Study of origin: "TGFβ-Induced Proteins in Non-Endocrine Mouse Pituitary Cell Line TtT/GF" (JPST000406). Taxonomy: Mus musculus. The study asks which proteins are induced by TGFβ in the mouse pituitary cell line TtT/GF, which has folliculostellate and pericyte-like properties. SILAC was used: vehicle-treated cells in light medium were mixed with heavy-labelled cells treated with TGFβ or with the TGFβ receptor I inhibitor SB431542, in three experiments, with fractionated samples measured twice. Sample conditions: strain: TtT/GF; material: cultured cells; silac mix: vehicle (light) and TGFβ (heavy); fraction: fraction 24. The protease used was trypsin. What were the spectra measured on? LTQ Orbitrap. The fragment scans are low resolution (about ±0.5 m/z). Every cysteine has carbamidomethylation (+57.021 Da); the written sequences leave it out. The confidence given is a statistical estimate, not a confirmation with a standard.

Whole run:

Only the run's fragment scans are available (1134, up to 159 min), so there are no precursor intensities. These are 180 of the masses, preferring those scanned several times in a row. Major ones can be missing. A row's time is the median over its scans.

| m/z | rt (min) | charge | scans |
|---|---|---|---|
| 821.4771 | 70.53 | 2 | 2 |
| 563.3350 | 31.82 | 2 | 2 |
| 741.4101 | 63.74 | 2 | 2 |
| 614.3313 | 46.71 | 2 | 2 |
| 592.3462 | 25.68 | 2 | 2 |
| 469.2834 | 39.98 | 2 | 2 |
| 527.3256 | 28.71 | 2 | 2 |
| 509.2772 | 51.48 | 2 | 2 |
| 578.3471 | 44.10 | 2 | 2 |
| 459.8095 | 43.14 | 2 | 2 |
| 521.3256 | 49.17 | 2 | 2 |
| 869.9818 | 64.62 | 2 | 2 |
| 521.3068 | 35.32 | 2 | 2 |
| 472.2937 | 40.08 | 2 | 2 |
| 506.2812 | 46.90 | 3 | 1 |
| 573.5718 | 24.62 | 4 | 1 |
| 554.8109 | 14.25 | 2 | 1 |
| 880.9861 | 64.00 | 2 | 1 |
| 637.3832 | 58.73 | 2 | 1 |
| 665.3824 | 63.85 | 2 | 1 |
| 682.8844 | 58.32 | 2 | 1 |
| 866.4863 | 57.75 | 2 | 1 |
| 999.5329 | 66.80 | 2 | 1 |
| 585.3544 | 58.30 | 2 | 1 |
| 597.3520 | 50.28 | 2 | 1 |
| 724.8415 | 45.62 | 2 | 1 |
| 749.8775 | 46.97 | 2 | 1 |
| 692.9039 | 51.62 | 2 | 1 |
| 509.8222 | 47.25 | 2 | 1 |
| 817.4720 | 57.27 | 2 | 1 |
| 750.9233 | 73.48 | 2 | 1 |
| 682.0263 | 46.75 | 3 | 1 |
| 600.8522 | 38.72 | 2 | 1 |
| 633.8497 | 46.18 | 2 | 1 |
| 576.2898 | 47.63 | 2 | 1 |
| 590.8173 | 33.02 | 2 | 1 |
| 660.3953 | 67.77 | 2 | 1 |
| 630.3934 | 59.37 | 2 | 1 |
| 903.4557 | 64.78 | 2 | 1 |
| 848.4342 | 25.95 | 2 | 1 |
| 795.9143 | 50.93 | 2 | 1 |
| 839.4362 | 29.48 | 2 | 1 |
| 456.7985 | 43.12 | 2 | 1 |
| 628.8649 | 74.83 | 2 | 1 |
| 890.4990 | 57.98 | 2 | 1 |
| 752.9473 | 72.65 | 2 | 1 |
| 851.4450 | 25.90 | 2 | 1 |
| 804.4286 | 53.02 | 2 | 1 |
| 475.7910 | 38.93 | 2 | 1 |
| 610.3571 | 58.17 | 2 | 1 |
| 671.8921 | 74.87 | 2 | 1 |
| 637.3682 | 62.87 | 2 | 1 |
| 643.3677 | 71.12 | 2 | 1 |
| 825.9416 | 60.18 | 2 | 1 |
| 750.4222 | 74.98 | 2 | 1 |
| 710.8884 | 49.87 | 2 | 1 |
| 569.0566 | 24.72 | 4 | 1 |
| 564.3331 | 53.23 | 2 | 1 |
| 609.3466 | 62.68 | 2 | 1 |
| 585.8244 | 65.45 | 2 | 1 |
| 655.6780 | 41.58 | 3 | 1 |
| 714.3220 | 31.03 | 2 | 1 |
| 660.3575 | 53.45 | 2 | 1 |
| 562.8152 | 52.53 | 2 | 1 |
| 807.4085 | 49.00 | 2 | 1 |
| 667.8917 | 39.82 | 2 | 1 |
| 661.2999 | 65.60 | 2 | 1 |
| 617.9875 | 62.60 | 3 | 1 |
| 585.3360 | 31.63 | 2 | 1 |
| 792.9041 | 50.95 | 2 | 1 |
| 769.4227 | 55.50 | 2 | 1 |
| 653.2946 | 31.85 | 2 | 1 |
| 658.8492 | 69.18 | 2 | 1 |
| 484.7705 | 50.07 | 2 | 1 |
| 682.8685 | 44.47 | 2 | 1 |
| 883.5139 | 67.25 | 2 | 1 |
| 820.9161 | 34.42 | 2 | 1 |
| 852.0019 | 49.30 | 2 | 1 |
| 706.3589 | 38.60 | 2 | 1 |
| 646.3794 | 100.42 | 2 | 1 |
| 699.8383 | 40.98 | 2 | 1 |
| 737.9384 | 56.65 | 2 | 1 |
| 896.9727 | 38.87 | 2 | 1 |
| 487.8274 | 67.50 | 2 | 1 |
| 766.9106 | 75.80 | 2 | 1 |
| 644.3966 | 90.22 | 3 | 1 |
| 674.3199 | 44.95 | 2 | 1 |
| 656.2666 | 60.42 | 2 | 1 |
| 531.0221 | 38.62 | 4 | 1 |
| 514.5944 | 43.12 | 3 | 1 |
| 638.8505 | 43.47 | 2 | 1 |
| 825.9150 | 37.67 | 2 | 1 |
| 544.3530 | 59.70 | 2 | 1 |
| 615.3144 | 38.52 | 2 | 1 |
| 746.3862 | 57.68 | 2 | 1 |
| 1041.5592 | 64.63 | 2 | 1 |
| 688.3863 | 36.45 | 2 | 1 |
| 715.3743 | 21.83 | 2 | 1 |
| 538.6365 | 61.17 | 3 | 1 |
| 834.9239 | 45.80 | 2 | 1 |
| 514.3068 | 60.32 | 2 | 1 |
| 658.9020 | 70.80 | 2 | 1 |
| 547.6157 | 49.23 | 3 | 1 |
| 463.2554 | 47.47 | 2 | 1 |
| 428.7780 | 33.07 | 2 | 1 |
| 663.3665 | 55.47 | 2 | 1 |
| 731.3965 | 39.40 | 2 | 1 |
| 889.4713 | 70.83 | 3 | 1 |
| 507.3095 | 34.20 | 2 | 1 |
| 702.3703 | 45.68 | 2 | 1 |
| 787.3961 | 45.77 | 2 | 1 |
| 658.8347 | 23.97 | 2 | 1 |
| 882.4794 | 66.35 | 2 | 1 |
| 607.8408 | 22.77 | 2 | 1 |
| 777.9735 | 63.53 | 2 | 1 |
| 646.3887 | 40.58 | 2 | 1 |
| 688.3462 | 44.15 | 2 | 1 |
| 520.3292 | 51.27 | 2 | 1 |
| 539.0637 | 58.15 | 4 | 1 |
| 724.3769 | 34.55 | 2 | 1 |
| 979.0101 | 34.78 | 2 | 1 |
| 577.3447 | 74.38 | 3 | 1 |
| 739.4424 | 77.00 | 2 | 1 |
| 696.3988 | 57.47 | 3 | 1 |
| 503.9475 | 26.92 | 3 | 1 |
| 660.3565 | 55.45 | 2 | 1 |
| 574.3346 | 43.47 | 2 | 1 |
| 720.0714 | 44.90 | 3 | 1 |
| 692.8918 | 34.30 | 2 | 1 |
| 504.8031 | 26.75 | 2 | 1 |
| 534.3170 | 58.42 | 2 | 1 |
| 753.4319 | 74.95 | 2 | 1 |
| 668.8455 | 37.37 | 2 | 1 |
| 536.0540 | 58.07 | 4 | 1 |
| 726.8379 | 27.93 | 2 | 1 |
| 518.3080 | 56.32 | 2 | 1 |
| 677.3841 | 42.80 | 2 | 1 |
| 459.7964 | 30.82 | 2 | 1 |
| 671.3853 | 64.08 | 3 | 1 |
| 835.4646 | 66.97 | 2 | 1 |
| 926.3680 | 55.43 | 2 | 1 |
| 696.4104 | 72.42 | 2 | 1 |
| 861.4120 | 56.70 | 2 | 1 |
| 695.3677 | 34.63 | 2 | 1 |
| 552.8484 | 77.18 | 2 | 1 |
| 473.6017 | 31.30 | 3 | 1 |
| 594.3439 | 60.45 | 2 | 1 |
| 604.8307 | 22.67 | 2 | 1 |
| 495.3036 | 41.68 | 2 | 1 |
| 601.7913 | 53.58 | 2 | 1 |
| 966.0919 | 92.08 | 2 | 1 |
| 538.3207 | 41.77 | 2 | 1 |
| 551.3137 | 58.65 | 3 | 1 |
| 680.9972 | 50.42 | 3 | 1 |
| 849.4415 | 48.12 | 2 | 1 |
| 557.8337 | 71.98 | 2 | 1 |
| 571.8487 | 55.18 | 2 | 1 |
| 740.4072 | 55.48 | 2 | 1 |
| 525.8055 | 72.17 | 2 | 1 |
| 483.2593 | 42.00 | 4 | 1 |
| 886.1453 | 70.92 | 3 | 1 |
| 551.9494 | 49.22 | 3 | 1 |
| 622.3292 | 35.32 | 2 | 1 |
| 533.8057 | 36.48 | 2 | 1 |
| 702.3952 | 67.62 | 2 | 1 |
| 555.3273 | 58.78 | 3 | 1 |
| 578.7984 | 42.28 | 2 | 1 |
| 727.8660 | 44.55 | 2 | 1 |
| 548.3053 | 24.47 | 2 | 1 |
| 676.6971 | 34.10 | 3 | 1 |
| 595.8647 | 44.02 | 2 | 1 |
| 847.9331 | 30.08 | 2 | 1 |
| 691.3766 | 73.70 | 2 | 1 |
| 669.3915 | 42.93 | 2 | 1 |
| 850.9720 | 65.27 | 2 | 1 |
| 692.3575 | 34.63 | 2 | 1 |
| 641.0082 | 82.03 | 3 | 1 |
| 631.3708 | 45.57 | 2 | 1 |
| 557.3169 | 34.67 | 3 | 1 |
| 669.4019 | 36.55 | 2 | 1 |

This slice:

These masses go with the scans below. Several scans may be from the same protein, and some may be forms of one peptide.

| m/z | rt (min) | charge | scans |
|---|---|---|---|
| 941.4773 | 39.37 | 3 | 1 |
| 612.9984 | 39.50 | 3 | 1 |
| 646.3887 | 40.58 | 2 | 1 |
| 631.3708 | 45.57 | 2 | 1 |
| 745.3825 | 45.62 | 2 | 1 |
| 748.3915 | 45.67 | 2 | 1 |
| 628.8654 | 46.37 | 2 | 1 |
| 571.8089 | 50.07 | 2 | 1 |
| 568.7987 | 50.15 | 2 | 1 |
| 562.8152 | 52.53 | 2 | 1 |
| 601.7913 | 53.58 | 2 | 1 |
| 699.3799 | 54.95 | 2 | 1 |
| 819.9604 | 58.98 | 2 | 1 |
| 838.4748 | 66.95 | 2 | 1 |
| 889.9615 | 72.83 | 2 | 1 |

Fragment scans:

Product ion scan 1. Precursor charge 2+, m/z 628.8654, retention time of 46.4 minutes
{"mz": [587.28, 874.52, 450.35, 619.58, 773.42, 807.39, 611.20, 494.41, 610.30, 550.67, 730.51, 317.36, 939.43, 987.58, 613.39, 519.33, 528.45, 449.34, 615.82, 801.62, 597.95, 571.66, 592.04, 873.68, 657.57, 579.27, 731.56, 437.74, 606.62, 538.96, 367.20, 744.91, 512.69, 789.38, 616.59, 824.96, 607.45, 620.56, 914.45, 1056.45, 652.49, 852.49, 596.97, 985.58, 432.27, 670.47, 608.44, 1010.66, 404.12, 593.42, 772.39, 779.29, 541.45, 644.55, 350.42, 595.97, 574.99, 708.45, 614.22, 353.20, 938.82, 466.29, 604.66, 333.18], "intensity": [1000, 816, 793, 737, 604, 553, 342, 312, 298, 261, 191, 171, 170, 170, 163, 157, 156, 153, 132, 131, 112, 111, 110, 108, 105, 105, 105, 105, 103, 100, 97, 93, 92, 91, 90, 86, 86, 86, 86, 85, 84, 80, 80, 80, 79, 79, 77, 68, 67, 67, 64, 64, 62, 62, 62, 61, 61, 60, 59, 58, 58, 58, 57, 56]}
Peptide call: VGIITWHPTAR[Label:13C(6)] 0.99
From: Coronin-1B (Coro1b, Q9WUM3)
Fragment assignments:
- 353.20: y(3)+
- 432.27: y(4)-H2O+
- 437.74: y(7)++
- 450.35: y(4)+
- 466.29: b(5)-H2O+
- 494.41: y(8)++
- 538.96: b(10)++
- 587.28: y(5)+
- 619.58: parent-H2O++
- 652.49: b(6)-H2O+
- 670.47: b(6)+
- 773.42: y(6)+
- 789.38: b(7)-H2O+
- 807.39: b(7)+
- 874.52: y(7)+
- 987.58: y(8)+

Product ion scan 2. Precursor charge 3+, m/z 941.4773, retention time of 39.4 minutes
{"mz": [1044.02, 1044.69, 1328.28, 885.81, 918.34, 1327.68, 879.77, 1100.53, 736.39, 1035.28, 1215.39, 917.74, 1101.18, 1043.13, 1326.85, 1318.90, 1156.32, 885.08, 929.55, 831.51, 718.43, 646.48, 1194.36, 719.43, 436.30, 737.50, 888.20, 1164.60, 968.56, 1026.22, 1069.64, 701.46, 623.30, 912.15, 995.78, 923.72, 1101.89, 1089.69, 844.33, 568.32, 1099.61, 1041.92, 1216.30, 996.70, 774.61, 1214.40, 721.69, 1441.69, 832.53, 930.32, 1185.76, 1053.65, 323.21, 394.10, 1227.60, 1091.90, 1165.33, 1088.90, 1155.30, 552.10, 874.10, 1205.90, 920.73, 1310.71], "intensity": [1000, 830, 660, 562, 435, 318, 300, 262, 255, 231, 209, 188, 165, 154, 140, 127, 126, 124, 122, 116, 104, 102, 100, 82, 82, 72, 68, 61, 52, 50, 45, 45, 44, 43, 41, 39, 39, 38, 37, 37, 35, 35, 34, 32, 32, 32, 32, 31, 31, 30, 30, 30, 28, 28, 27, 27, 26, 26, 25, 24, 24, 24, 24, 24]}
Peptide call: APPQTQLPSGASSGTGSASATHGGAPLPGTR[Label:13C(6)] 0.99
From: Large proline-rich protein BAG6 (Bag6, Q9Z1R2)
Fragment assignments:
- 394.10: b(4)+
- 436.30: y(4)+
- 623.30: b(6)+
- 646.48: y(6)+
- 718.43: b(7)-H2O+
- 736.39: b(7)+
- 737.50: b(7)+ 13C
- 774.61: y(8)+
- 831.51: y(9)+
- 832.53: y(9)+ 13C
- 885.81: y(29)+++
- 888.20: y(20)++
- 923.72: y(21)++
- 968.56: y(10)+
- 995.78: y(23)++
- 1035.28: y(24)-H2O++
- 1044.02: y(24)++
- 1053.65: b(24)++
- 1069.64: y(11)+
- 1100.53: y(25)++
- 1164.60: y(26)++
- 1194.36: b(27)++
- 1215.39: y(27)++
- 1227.60: y(13)+
- 1318.90: y(29)-H2O++
- 1327.68: y(29)++

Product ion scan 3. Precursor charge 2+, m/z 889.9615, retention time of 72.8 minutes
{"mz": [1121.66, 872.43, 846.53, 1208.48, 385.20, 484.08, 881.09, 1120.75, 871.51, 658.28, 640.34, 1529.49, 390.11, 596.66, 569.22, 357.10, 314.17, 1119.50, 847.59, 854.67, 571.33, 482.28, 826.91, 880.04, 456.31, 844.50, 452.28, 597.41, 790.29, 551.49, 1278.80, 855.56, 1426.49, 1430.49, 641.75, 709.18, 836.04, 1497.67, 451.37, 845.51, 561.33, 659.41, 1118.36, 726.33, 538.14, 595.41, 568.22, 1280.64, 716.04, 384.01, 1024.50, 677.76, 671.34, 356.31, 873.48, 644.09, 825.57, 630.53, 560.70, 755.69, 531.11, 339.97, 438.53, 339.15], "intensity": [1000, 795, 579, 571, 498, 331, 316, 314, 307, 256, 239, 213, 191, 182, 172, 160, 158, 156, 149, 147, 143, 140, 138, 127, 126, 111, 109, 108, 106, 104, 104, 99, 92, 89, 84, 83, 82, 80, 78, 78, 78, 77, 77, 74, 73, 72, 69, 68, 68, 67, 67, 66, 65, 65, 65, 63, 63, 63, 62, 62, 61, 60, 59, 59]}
Peptide call: APLAFASPPGCMVMVPK[Label:13C(6)] 0.99
From: D-glutamate cyclase, mitochondrial (Dglucy, Q8BH86)
Fragment assignments:
- 482.28: b(5)-H2O+
- 571.33: b(6)+
- 640.34: b(7)-H2O+ or y(12)++
- 658.28: b(7)+
- 659.41: b(7)+ 13C
- 854.67: y(16)++
- 881.09: parent-H2O++
- 1024.50: y(9)+
- 1121.66: y(10)+
- 1208.48: y(11)+
- 1426.49: y(13)+
- 1430.49: b(14)+
- 1497.67: y(14)+
- 1529.49: b(15)+

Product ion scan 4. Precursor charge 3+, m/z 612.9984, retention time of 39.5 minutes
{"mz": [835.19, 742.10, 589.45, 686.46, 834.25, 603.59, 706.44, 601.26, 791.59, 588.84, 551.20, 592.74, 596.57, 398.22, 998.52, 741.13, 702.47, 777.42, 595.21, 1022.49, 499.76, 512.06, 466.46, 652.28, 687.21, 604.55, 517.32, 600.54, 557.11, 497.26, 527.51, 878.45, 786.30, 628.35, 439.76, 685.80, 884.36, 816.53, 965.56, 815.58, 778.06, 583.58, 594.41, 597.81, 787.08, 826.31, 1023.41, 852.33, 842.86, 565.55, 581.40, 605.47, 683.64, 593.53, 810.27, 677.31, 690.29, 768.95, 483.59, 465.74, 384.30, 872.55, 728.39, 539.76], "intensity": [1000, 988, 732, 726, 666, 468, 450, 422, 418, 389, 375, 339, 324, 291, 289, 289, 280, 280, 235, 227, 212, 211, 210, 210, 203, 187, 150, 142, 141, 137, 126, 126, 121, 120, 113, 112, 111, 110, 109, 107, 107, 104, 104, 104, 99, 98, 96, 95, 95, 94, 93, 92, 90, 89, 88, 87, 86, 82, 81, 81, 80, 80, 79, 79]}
Peptide call: R[Label:13C(6)]APSVANIGSHCDLSLK[Label:13C(6)] 0.99
From: Filamin-A (Flna, Q8BTM8)
Fragment assignments:
- 466.46: y(4)+
- 483.59: y(8)++
- 512.06: y(9)++
- 517.32: b(5)+
- 539.76: b(11)-H2O++
- 581.40: y(5)+
- 686.46: b(13)++
- 702.47: b(7)+
- 815.58: b(8)+
- 872.55: b(9)+
- 878.45: y(7)+
- 965.56: y(8)+
- 1022.49: y(9)+
- 1023.41: y(9)+ 13C

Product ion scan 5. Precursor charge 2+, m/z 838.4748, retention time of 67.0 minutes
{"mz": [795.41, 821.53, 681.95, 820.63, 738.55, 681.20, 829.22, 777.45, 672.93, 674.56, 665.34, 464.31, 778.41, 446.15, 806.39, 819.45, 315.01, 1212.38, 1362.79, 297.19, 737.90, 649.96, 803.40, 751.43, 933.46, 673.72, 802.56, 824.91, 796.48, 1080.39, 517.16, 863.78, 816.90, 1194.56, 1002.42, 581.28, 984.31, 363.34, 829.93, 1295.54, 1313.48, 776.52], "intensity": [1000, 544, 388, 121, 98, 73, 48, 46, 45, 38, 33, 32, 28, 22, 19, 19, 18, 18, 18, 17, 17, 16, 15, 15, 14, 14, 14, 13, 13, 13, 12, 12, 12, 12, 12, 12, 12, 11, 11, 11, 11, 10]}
Peptide call: ISLPGQM[Oxidation]TGTPITPLK[Label:13C(6)] 0.90
From: Golgi reassembly-stacking protein 2 (Gorasp2, Q99JX3)
Fragment assignments:
- 446.15: y(4)-H2O+
- 464.31: y(4)+
- 672.93: y(13)-H2O++
- 674.56: y(6)+
- 681.95: y(13)++
- 738.55: y(14)++

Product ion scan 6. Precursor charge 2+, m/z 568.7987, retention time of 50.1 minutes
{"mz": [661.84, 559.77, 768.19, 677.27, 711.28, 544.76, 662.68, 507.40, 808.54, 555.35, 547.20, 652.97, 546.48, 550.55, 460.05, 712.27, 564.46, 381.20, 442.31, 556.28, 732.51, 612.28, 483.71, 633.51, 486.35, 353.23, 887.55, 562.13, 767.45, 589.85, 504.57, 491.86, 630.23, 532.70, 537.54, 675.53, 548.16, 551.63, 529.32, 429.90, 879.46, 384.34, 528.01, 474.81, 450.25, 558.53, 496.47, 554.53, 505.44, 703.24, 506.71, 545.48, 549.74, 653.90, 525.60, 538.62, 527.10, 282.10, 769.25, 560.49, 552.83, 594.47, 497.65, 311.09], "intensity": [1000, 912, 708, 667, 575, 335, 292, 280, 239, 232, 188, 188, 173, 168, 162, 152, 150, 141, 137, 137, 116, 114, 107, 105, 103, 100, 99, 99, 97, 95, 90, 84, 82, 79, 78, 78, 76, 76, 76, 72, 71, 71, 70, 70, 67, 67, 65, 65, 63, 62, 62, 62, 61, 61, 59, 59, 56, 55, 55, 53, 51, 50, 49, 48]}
Peptide call: LGSAMIGGFAGR 0.99
From: Myelin expression factor 2 (Myef2, Q8C854)
Fragment assignments:
- 442.31: b(5)-H2O+
- 450.25: y(4)+
- 507.40: y(5)+
- 555.35: b(6)-H2O+
- 559.77: parent-H2O++
- 564.46: y(6)+
- 612.28: b(7)-H2O+
- 677.27: y(7)+
- 808.54: y(8)+
- 879.46: y(9)+
- 887.55: b(10)-H2O+

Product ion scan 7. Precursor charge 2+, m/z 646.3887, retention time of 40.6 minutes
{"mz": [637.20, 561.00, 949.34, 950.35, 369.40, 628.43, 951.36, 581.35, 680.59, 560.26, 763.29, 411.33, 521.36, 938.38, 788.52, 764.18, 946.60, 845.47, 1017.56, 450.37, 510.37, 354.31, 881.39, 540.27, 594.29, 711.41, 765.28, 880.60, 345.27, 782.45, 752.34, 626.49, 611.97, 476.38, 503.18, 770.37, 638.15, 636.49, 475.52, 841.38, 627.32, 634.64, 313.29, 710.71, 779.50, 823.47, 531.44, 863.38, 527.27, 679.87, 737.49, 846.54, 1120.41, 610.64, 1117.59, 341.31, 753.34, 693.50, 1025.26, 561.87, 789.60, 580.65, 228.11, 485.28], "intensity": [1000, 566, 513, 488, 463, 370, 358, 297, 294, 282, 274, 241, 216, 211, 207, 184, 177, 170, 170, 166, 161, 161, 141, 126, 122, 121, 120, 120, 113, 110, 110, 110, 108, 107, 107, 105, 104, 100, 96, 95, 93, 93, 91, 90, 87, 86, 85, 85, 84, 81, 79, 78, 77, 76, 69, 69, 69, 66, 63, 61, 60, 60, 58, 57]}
Peptide call: VLQATVVAVGSGGK[Label:13C(6)] 0.99
From: 10 kDa heat shock protein, mitochondrial (Hspe1, Q64433)
Fragment assignments:
- 313.29: a(3)+
- 341.31: b(3)+
- 354.31: y(4)+
- 411.33: y(5)+
- 476.38: y(11)++
- 485.28: a(5)+
- 510.37: y(6)+
- 581.35: y(7)+
- 594.29: b(6)-H2O+
- 637.20: parent-H2O++
- 680.59: y(8)+
- 693.50: b(7)-H2O+
- 711.41: b(7)+
- 779.50: y(9)+
- 782.45: b(8)+
- 880.60: y(10)+
- 881.39: b(9)+

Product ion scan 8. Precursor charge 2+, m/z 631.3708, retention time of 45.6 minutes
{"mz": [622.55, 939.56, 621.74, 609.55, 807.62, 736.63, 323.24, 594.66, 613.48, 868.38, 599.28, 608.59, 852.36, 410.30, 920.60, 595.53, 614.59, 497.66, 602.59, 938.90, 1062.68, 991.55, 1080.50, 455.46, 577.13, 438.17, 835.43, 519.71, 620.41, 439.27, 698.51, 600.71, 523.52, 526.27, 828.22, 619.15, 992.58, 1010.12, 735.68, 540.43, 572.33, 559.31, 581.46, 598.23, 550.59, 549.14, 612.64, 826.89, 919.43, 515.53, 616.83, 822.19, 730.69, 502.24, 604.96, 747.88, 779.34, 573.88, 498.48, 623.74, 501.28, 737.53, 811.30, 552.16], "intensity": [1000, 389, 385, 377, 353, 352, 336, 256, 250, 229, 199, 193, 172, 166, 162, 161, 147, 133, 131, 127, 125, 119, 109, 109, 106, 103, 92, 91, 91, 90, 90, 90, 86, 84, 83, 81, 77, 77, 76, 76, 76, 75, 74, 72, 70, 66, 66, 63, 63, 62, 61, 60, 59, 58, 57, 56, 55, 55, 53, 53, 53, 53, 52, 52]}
Peptide call: AQAALAVNISAAR[Label:13C(6)] 0.99
From: T-complex protein 1 subunit zeta (Cct6a, P80317)
Fragment assignments:
- 323.24: y(3)+
- 410.30: y(4)+
- 438.17: b(5)-NH3+
- 455.46: b(5)+
- 523.52: y(5)+
- 526.27: b(6)+
- 620.41: y(6)-NH3+
- 622.55: parent-H2O++
- 736.63: y(7)+
- 737.53: y(7)+ 13C
- 807.62: y(8)+
- 835.43: b(9)-NH3+
- 852.36: b(9)+
- 920.60: y(9)+
- 939.56: b(10)+
- 991.55: y(10)+
- 1062.68: y(11)+

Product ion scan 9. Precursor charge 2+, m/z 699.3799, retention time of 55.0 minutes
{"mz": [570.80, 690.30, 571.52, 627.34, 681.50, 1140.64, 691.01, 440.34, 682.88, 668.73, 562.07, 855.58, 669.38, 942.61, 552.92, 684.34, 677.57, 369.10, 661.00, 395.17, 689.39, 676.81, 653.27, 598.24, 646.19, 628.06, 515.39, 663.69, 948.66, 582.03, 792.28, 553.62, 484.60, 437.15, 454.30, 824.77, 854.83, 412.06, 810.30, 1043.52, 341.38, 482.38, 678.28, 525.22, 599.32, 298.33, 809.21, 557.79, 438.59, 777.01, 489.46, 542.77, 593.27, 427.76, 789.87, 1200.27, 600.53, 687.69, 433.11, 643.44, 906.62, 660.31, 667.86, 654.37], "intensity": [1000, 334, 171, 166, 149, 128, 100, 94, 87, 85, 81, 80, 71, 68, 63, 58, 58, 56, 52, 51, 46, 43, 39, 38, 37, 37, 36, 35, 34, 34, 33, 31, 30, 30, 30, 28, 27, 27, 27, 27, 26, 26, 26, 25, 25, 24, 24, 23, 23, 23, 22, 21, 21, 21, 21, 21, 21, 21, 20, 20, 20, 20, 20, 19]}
Peptide call: GSLPTSGNISGFVR[Label:13C(6)] 0.99
From: Dual E2 ubiquitin-conjugating enzyme/E3 ubiquitin-protein ligase BIRC6 (Birc6, O88738)
Fragment assignments:
- 515.39: a(6)+
- 525.22: b(6)-H2O+
- 562.07: y(11)-H2O++
- 570.80: y(11)++
- 571.52: y(5)+
- 627.34: y(12)++
- 690.30: parent-H2O++
- 855.58: y(8)+
- 942.61: y(9)+
- 1043.52: y(10)+
- 1140.64: y(11)+

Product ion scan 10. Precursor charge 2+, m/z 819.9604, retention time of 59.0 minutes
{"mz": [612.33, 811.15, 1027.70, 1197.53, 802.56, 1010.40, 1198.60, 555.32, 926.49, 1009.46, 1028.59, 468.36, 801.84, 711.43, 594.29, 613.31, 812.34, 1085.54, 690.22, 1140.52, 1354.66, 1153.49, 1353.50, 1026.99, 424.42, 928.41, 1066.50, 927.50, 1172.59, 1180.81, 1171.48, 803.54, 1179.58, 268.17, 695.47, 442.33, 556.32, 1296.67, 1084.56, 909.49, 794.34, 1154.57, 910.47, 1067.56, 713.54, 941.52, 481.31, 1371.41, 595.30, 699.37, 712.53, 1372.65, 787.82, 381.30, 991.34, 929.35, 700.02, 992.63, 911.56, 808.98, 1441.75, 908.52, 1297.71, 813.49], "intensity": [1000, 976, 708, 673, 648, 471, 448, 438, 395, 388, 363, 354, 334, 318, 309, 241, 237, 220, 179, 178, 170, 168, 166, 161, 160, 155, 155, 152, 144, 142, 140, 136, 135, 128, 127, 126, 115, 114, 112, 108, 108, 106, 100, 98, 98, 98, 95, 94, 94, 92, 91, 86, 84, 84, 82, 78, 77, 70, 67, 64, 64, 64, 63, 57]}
Peptide call: GALTVGITNTVGSSISR[Label:13C(6)] 0.99
From: Glutamine--fructose-6-phosphate aminotransferase [isomerizing] 1 (Gfpt1, P47856) (or a close relative)
Fragment assignments:
- 268.17: y(2)+
- 381.30: y(3)+
- 424.42: b(5)-H2O+
- 442.33: b(5)+
- 468.36: y(4)+
- 481.31: b(6)-H2O+
- 555.32: y(5)+
- 556.32: y(5)+ 13C
- 594.29: b(7)-H2O+ or y(6)-H2O+
- 612.33: y(6)+ or b(7)+
- 695.47: b(8)-H2O+
- 699.37: y(14)++
- 711.43: y(7)+
- 712.53: y(7)+ 13C
- 713.54: b(8)+
- 794.34: y(8)-H2O+
- 811.15: parent-H2O++
- 908.52: y(9)-H2O+
- 909.49: y(9)-NH3+
- 926.49: y(9)+
- 927.50: y(9)+ 13C
- 928.41: b(10)+
- 929.35: b(10)+ 13C
- 1027.70: y(10)+ or b(11)+
- 1066.50: b(12)-H2O+
- 1084.56: b(12)+
- 1140.52: y(11)+
- 1153.49: b(13)-H2O+
- 1171.48: b(13)+
- 1179.58: y(12)-H2O+
- 1197.53: y(12)+
- 1198.60: y(12)+ 13C
- 1296.67: y(13)+
- 1297.71: y(13)+ 13C
- 1354.66: b(15)-NH3+
- 1441.75: b(16)-NH3+

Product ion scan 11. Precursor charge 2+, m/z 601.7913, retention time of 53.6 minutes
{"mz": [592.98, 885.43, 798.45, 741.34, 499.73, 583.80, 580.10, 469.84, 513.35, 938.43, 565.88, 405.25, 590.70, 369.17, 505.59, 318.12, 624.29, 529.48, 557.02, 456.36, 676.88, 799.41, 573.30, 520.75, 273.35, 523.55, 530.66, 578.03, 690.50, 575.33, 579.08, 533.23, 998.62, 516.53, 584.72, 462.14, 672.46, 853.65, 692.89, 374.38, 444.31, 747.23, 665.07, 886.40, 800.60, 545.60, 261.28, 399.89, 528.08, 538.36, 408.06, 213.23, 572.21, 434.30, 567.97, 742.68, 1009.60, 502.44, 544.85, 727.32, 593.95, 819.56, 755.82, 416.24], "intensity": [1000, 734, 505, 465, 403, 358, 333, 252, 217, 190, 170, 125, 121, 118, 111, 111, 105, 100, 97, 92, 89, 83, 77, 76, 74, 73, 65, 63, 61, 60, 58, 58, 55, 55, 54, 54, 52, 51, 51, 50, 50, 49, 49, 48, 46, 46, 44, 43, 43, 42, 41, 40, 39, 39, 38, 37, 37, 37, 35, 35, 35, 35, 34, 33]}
Peptide call: GFLSGPMGSGMR[Label:13C(6)] 0.99
From: Myelin expression factor 2 (Myef2, Q8C854)
Fragment assignments:
- 318.12: b(3)+
- 369.17: y(3)+
- 405.25: b(4)+
- 444.31: b(5)-H2O+
- 456.36: y(4)+
- 462.14: b(5)+
- 499.73: y(10)++
- 513.35: y(5)+
- 592.98: parent-H2O++
- 672.46: b(7)-H2O+
- 690.50: b(7)+
- 741.34: y(7)+
- 747.23: b(8)+
- 798.45: y(8)+
- 799.41: y(8)+ 13C
- 885.43: y(9)+
- 886.40: y(9)+ 13C
- 998.62: y(10)+

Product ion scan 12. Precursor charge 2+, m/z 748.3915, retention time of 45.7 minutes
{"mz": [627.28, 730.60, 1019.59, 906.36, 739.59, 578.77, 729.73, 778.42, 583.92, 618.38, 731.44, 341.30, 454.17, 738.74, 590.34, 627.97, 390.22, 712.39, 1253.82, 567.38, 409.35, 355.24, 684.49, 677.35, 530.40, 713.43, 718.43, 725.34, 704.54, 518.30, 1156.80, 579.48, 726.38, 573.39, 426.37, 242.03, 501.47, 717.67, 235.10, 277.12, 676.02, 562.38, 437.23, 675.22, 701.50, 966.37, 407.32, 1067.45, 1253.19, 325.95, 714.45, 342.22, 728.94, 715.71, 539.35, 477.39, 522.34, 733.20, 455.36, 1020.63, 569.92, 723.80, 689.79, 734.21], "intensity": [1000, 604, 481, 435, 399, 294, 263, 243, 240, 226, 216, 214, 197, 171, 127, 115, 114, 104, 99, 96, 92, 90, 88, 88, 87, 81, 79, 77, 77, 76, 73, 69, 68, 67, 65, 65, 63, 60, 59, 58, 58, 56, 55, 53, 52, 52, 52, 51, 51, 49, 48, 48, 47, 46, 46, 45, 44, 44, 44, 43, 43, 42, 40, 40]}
Peptide call: GANPHLQTFTFTR[Label:13C(6)] 0.99
From: Extended synaptotagmin-1 (Esyt1, Q3U7R1)
Fragment assignments:
- 477.39: b(5)+
- 530.40: y(4)+
- 562.38: a(6)+
- 573.39: b(6)-NH3+
- 578.77: y(9)++
- 590.34: b(6)+
- 618.38: y(10)-H2O++
- 627.28: y(10)++
- 677.35: y(5)+
- 684.49: y(11)++
- 701.50: b(7)-NH3+
- 718.43: b(7)+
- 739.59: parent-H2O++
- 778.42: y(6)+
- 906.36: y(7)+
- 966.37: b(9)+
- 1019.59: y(8)+
- 1020.63: y(8)+ 13C
- 1067.45: b(10)+
- 1253.82: y(10)+

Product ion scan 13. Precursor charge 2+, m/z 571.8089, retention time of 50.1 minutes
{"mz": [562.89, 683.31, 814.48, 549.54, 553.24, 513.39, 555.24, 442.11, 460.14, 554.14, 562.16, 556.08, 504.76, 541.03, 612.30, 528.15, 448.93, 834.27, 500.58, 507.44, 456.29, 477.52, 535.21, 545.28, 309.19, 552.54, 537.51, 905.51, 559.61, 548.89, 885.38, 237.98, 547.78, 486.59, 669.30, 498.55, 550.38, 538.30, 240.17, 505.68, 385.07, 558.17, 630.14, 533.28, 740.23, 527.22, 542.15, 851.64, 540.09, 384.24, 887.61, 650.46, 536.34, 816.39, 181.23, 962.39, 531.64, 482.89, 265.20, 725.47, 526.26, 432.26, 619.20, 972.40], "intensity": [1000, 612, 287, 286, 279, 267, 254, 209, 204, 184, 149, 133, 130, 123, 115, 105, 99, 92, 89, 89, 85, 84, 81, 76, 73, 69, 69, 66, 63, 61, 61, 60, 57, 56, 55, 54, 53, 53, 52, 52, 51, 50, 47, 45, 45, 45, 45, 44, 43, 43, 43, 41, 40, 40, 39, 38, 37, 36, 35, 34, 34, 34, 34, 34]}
Compared with scan 6, this peptide measures about 6.02 Da heavier. Moved by the same mass: that scan's y(4)+ to 456.29, y(5)+ to 513.39, y(7)+ to 683.31, y(8)+ to 814.48, y(9)+ to 885.38.
Peptide call: LGSAMIGGFAGR[Label:13C(6)] 0.99
From: Myelin expression factor 2 (Myef2, Q8C854)
Fragment assignments:
- 181.23: y(1)+
- 240.17: b(3)-H2O+
- 309.19: y(3)+
- 432.26: a(5)+
- 442.11: b(5)-H2O+
- 456.29: y(4)+
- 460.14: b(5)+
- 513.39: y(5)+
- 553.24: y(6)-NH3+
- 555.24: b(6)-H2O+
- 562.89: parent-H2O++
- 612.30: b(7)-H2O+
- 669.30: b(8)-H2O+
- 683.31: y(7)+
- 814.48: y(8)+
- 816.39: b(9)-H2O+
- 834.27: b(9)+
- 885.38: y(9)+
- 905.51: b(10)+
- 962.39: b(11)+
- 972.40: y(10)+

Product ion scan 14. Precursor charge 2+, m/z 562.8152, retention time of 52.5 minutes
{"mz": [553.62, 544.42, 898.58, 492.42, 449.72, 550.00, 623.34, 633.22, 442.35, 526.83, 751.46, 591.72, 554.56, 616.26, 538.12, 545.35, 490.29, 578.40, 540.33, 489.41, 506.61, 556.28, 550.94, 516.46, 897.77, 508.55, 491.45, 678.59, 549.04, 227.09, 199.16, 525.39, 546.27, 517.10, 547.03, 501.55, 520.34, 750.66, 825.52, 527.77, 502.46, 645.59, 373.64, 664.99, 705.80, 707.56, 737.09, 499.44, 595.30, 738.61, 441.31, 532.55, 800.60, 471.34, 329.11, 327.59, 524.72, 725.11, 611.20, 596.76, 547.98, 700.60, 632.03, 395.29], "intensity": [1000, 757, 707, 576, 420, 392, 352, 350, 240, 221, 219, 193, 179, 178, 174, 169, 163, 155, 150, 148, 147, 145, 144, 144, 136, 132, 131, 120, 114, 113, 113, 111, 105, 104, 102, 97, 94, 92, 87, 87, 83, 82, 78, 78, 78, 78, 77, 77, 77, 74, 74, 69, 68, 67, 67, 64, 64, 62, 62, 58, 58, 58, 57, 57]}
Peptide call: LIFQMPQNK[Label:13C(6)] 0.99
From: Ras GTPase-activating-like protein IQGAP1 (Iqgap1, Q9JKF1) (or a close relative)
Fragment assignments:
- 199.16: a(2)+
- 227.09: b(2)+
- 395.29: y(3)+
- 449.72: y(7)++
- 492.42: y(4)+
- 506.61: y(8)++
- 553.62: parent-H2O++
- 623.34: y(5)+
- 633.22: b(5)+
- 751.46: y(6)+
- 898.58: y(7)+

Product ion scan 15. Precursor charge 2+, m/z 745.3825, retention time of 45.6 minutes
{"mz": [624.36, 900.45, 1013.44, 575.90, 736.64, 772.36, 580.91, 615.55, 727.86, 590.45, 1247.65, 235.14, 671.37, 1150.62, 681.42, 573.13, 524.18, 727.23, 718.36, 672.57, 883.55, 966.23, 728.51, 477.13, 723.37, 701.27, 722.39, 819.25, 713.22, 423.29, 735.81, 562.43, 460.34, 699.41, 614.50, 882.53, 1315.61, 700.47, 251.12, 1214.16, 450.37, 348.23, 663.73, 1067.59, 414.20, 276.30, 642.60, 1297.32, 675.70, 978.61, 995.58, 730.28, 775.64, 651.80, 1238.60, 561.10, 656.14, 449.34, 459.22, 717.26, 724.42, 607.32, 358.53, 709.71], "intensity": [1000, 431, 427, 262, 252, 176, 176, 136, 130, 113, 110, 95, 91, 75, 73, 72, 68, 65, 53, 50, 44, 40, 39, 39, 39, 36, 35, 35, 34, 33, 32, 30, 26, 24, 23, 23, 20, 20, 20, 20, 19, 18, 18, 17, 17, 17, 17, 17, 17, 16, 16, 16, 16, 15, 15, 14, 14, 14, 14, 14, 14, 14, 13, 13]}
Relative to scan 12, the neutral mass is about 6.02 Da lighter. The peaks in common include that scan's b(5)+, b(6)+ and b(7)+. Moved by the same mass: that scan's y(4)+ to 524.18, y(5)+ to 671.37, y(6)+ to 772.36, y(7)+ to 900.45, y(8)+ to 1013.44.
Peptide call: GANPHLQTFTFTR 0.99
From: Extended synaptotagmin-1 (Esyt1, Q3U7R1)
Fragment assignments:
- 423.29: y(3)+
- 477.13: b(5)+
- 524.18: y(4)+
- 573.13: b(6)-NH3+
- 575.90: y(9)++
- 590.45: b(6)+
- 615.55: y(10)-H2O++
- 624.36: y(10)++
- 671.37: y(5)+
- 672.57: y(5)+ 13C
- 681.42: y(11)++
- 701.27: b(7)-NH3+
- 718.36: b(7)+
- 736.64: parent-H2O++
- 772.36: y(6)+
- 882.53: y(7)-H2O+
- 883.55: y(7)-NH3+
- 900.45: y(7)+
- 1013.44: y(8)+
- 1150.62: y(9)+
- 1247.65: y(10)+
- 1315.61: b(12)+

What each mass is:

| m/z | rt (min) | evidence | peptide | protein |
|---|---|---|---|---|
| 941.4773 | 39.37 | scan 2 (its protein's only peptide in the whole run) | APPQTQLPSGASSGTGSASATHGGAPLPGTR[Label:13C(6)] | Bag6 (rests on one peptide) |
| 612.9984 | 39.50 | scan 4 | R[Label:13C(6)]APSVANIGSHCDLSLK[Label:13C(6)] | Flna |
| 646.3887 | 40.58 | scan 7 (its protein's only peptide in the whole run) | VLQATVVAVGSGGK[Label:13C(6)] | Hspe1 (rests on one peptide) |
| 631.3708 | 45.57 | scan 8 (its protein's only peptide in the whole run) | AQAALAVNISAAR[Label:13C(6)] | Cct6a (rests on one peptide) |
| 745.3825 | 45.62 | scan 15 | GANPHLQTFTFTR | Esyt1 |
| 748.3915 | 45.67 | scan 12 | GANPHLQTFTFTR[Label:13C(6)] | Esyt1 |
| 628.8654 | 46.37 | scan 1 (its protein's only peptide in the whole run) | VGIITWHPTAR[Label:13C(6)] | Coro1b (rests on one peptide) |
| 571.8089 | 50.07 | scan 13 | LGSAMIGGFAGR[Label:13C(6)] | Myef2 |
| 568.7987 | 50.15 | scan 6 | LGSAMIGGFAGR | Myef2 |
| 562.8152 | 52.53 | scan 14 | LIFQMPQNK[Label:13C(6)] | Iqgap1 (or a close relative) |
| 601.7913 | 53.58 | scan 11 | GFLSGPMGSGMR[Label:13C(6)] | Myef2 |
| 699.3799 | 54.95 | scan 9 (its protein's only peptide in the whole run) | GSLPTSGNISGFVR[Label:13C(6)] | Birc6 (rests on one peptide) |
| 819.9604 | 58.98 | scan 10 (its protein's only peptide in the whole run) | GALTVGITNTVGSSISR[Label:13C(6)] | Gfpt1 (or a close relative) (rests on one peptide) |
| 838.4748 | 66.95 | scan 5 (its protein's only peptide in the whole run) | ISLPGQM[Oxidation]TGTPITPLK[Label:13C(6)] | Gorasp2 (rests on one peptide) |
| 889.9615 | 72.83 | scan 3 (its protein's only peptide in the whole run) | APLAFASPPGCMVMVPK[Label:13C(6)] | Dglucy (rests on one peptide) |

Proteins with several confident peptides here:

- Scans 6, 11 and 13: 2 peptides of Myelin expression factor 2 (Myef2, Q8C854). These scans cover residues 426-437 and 495-506 of its 591 residues.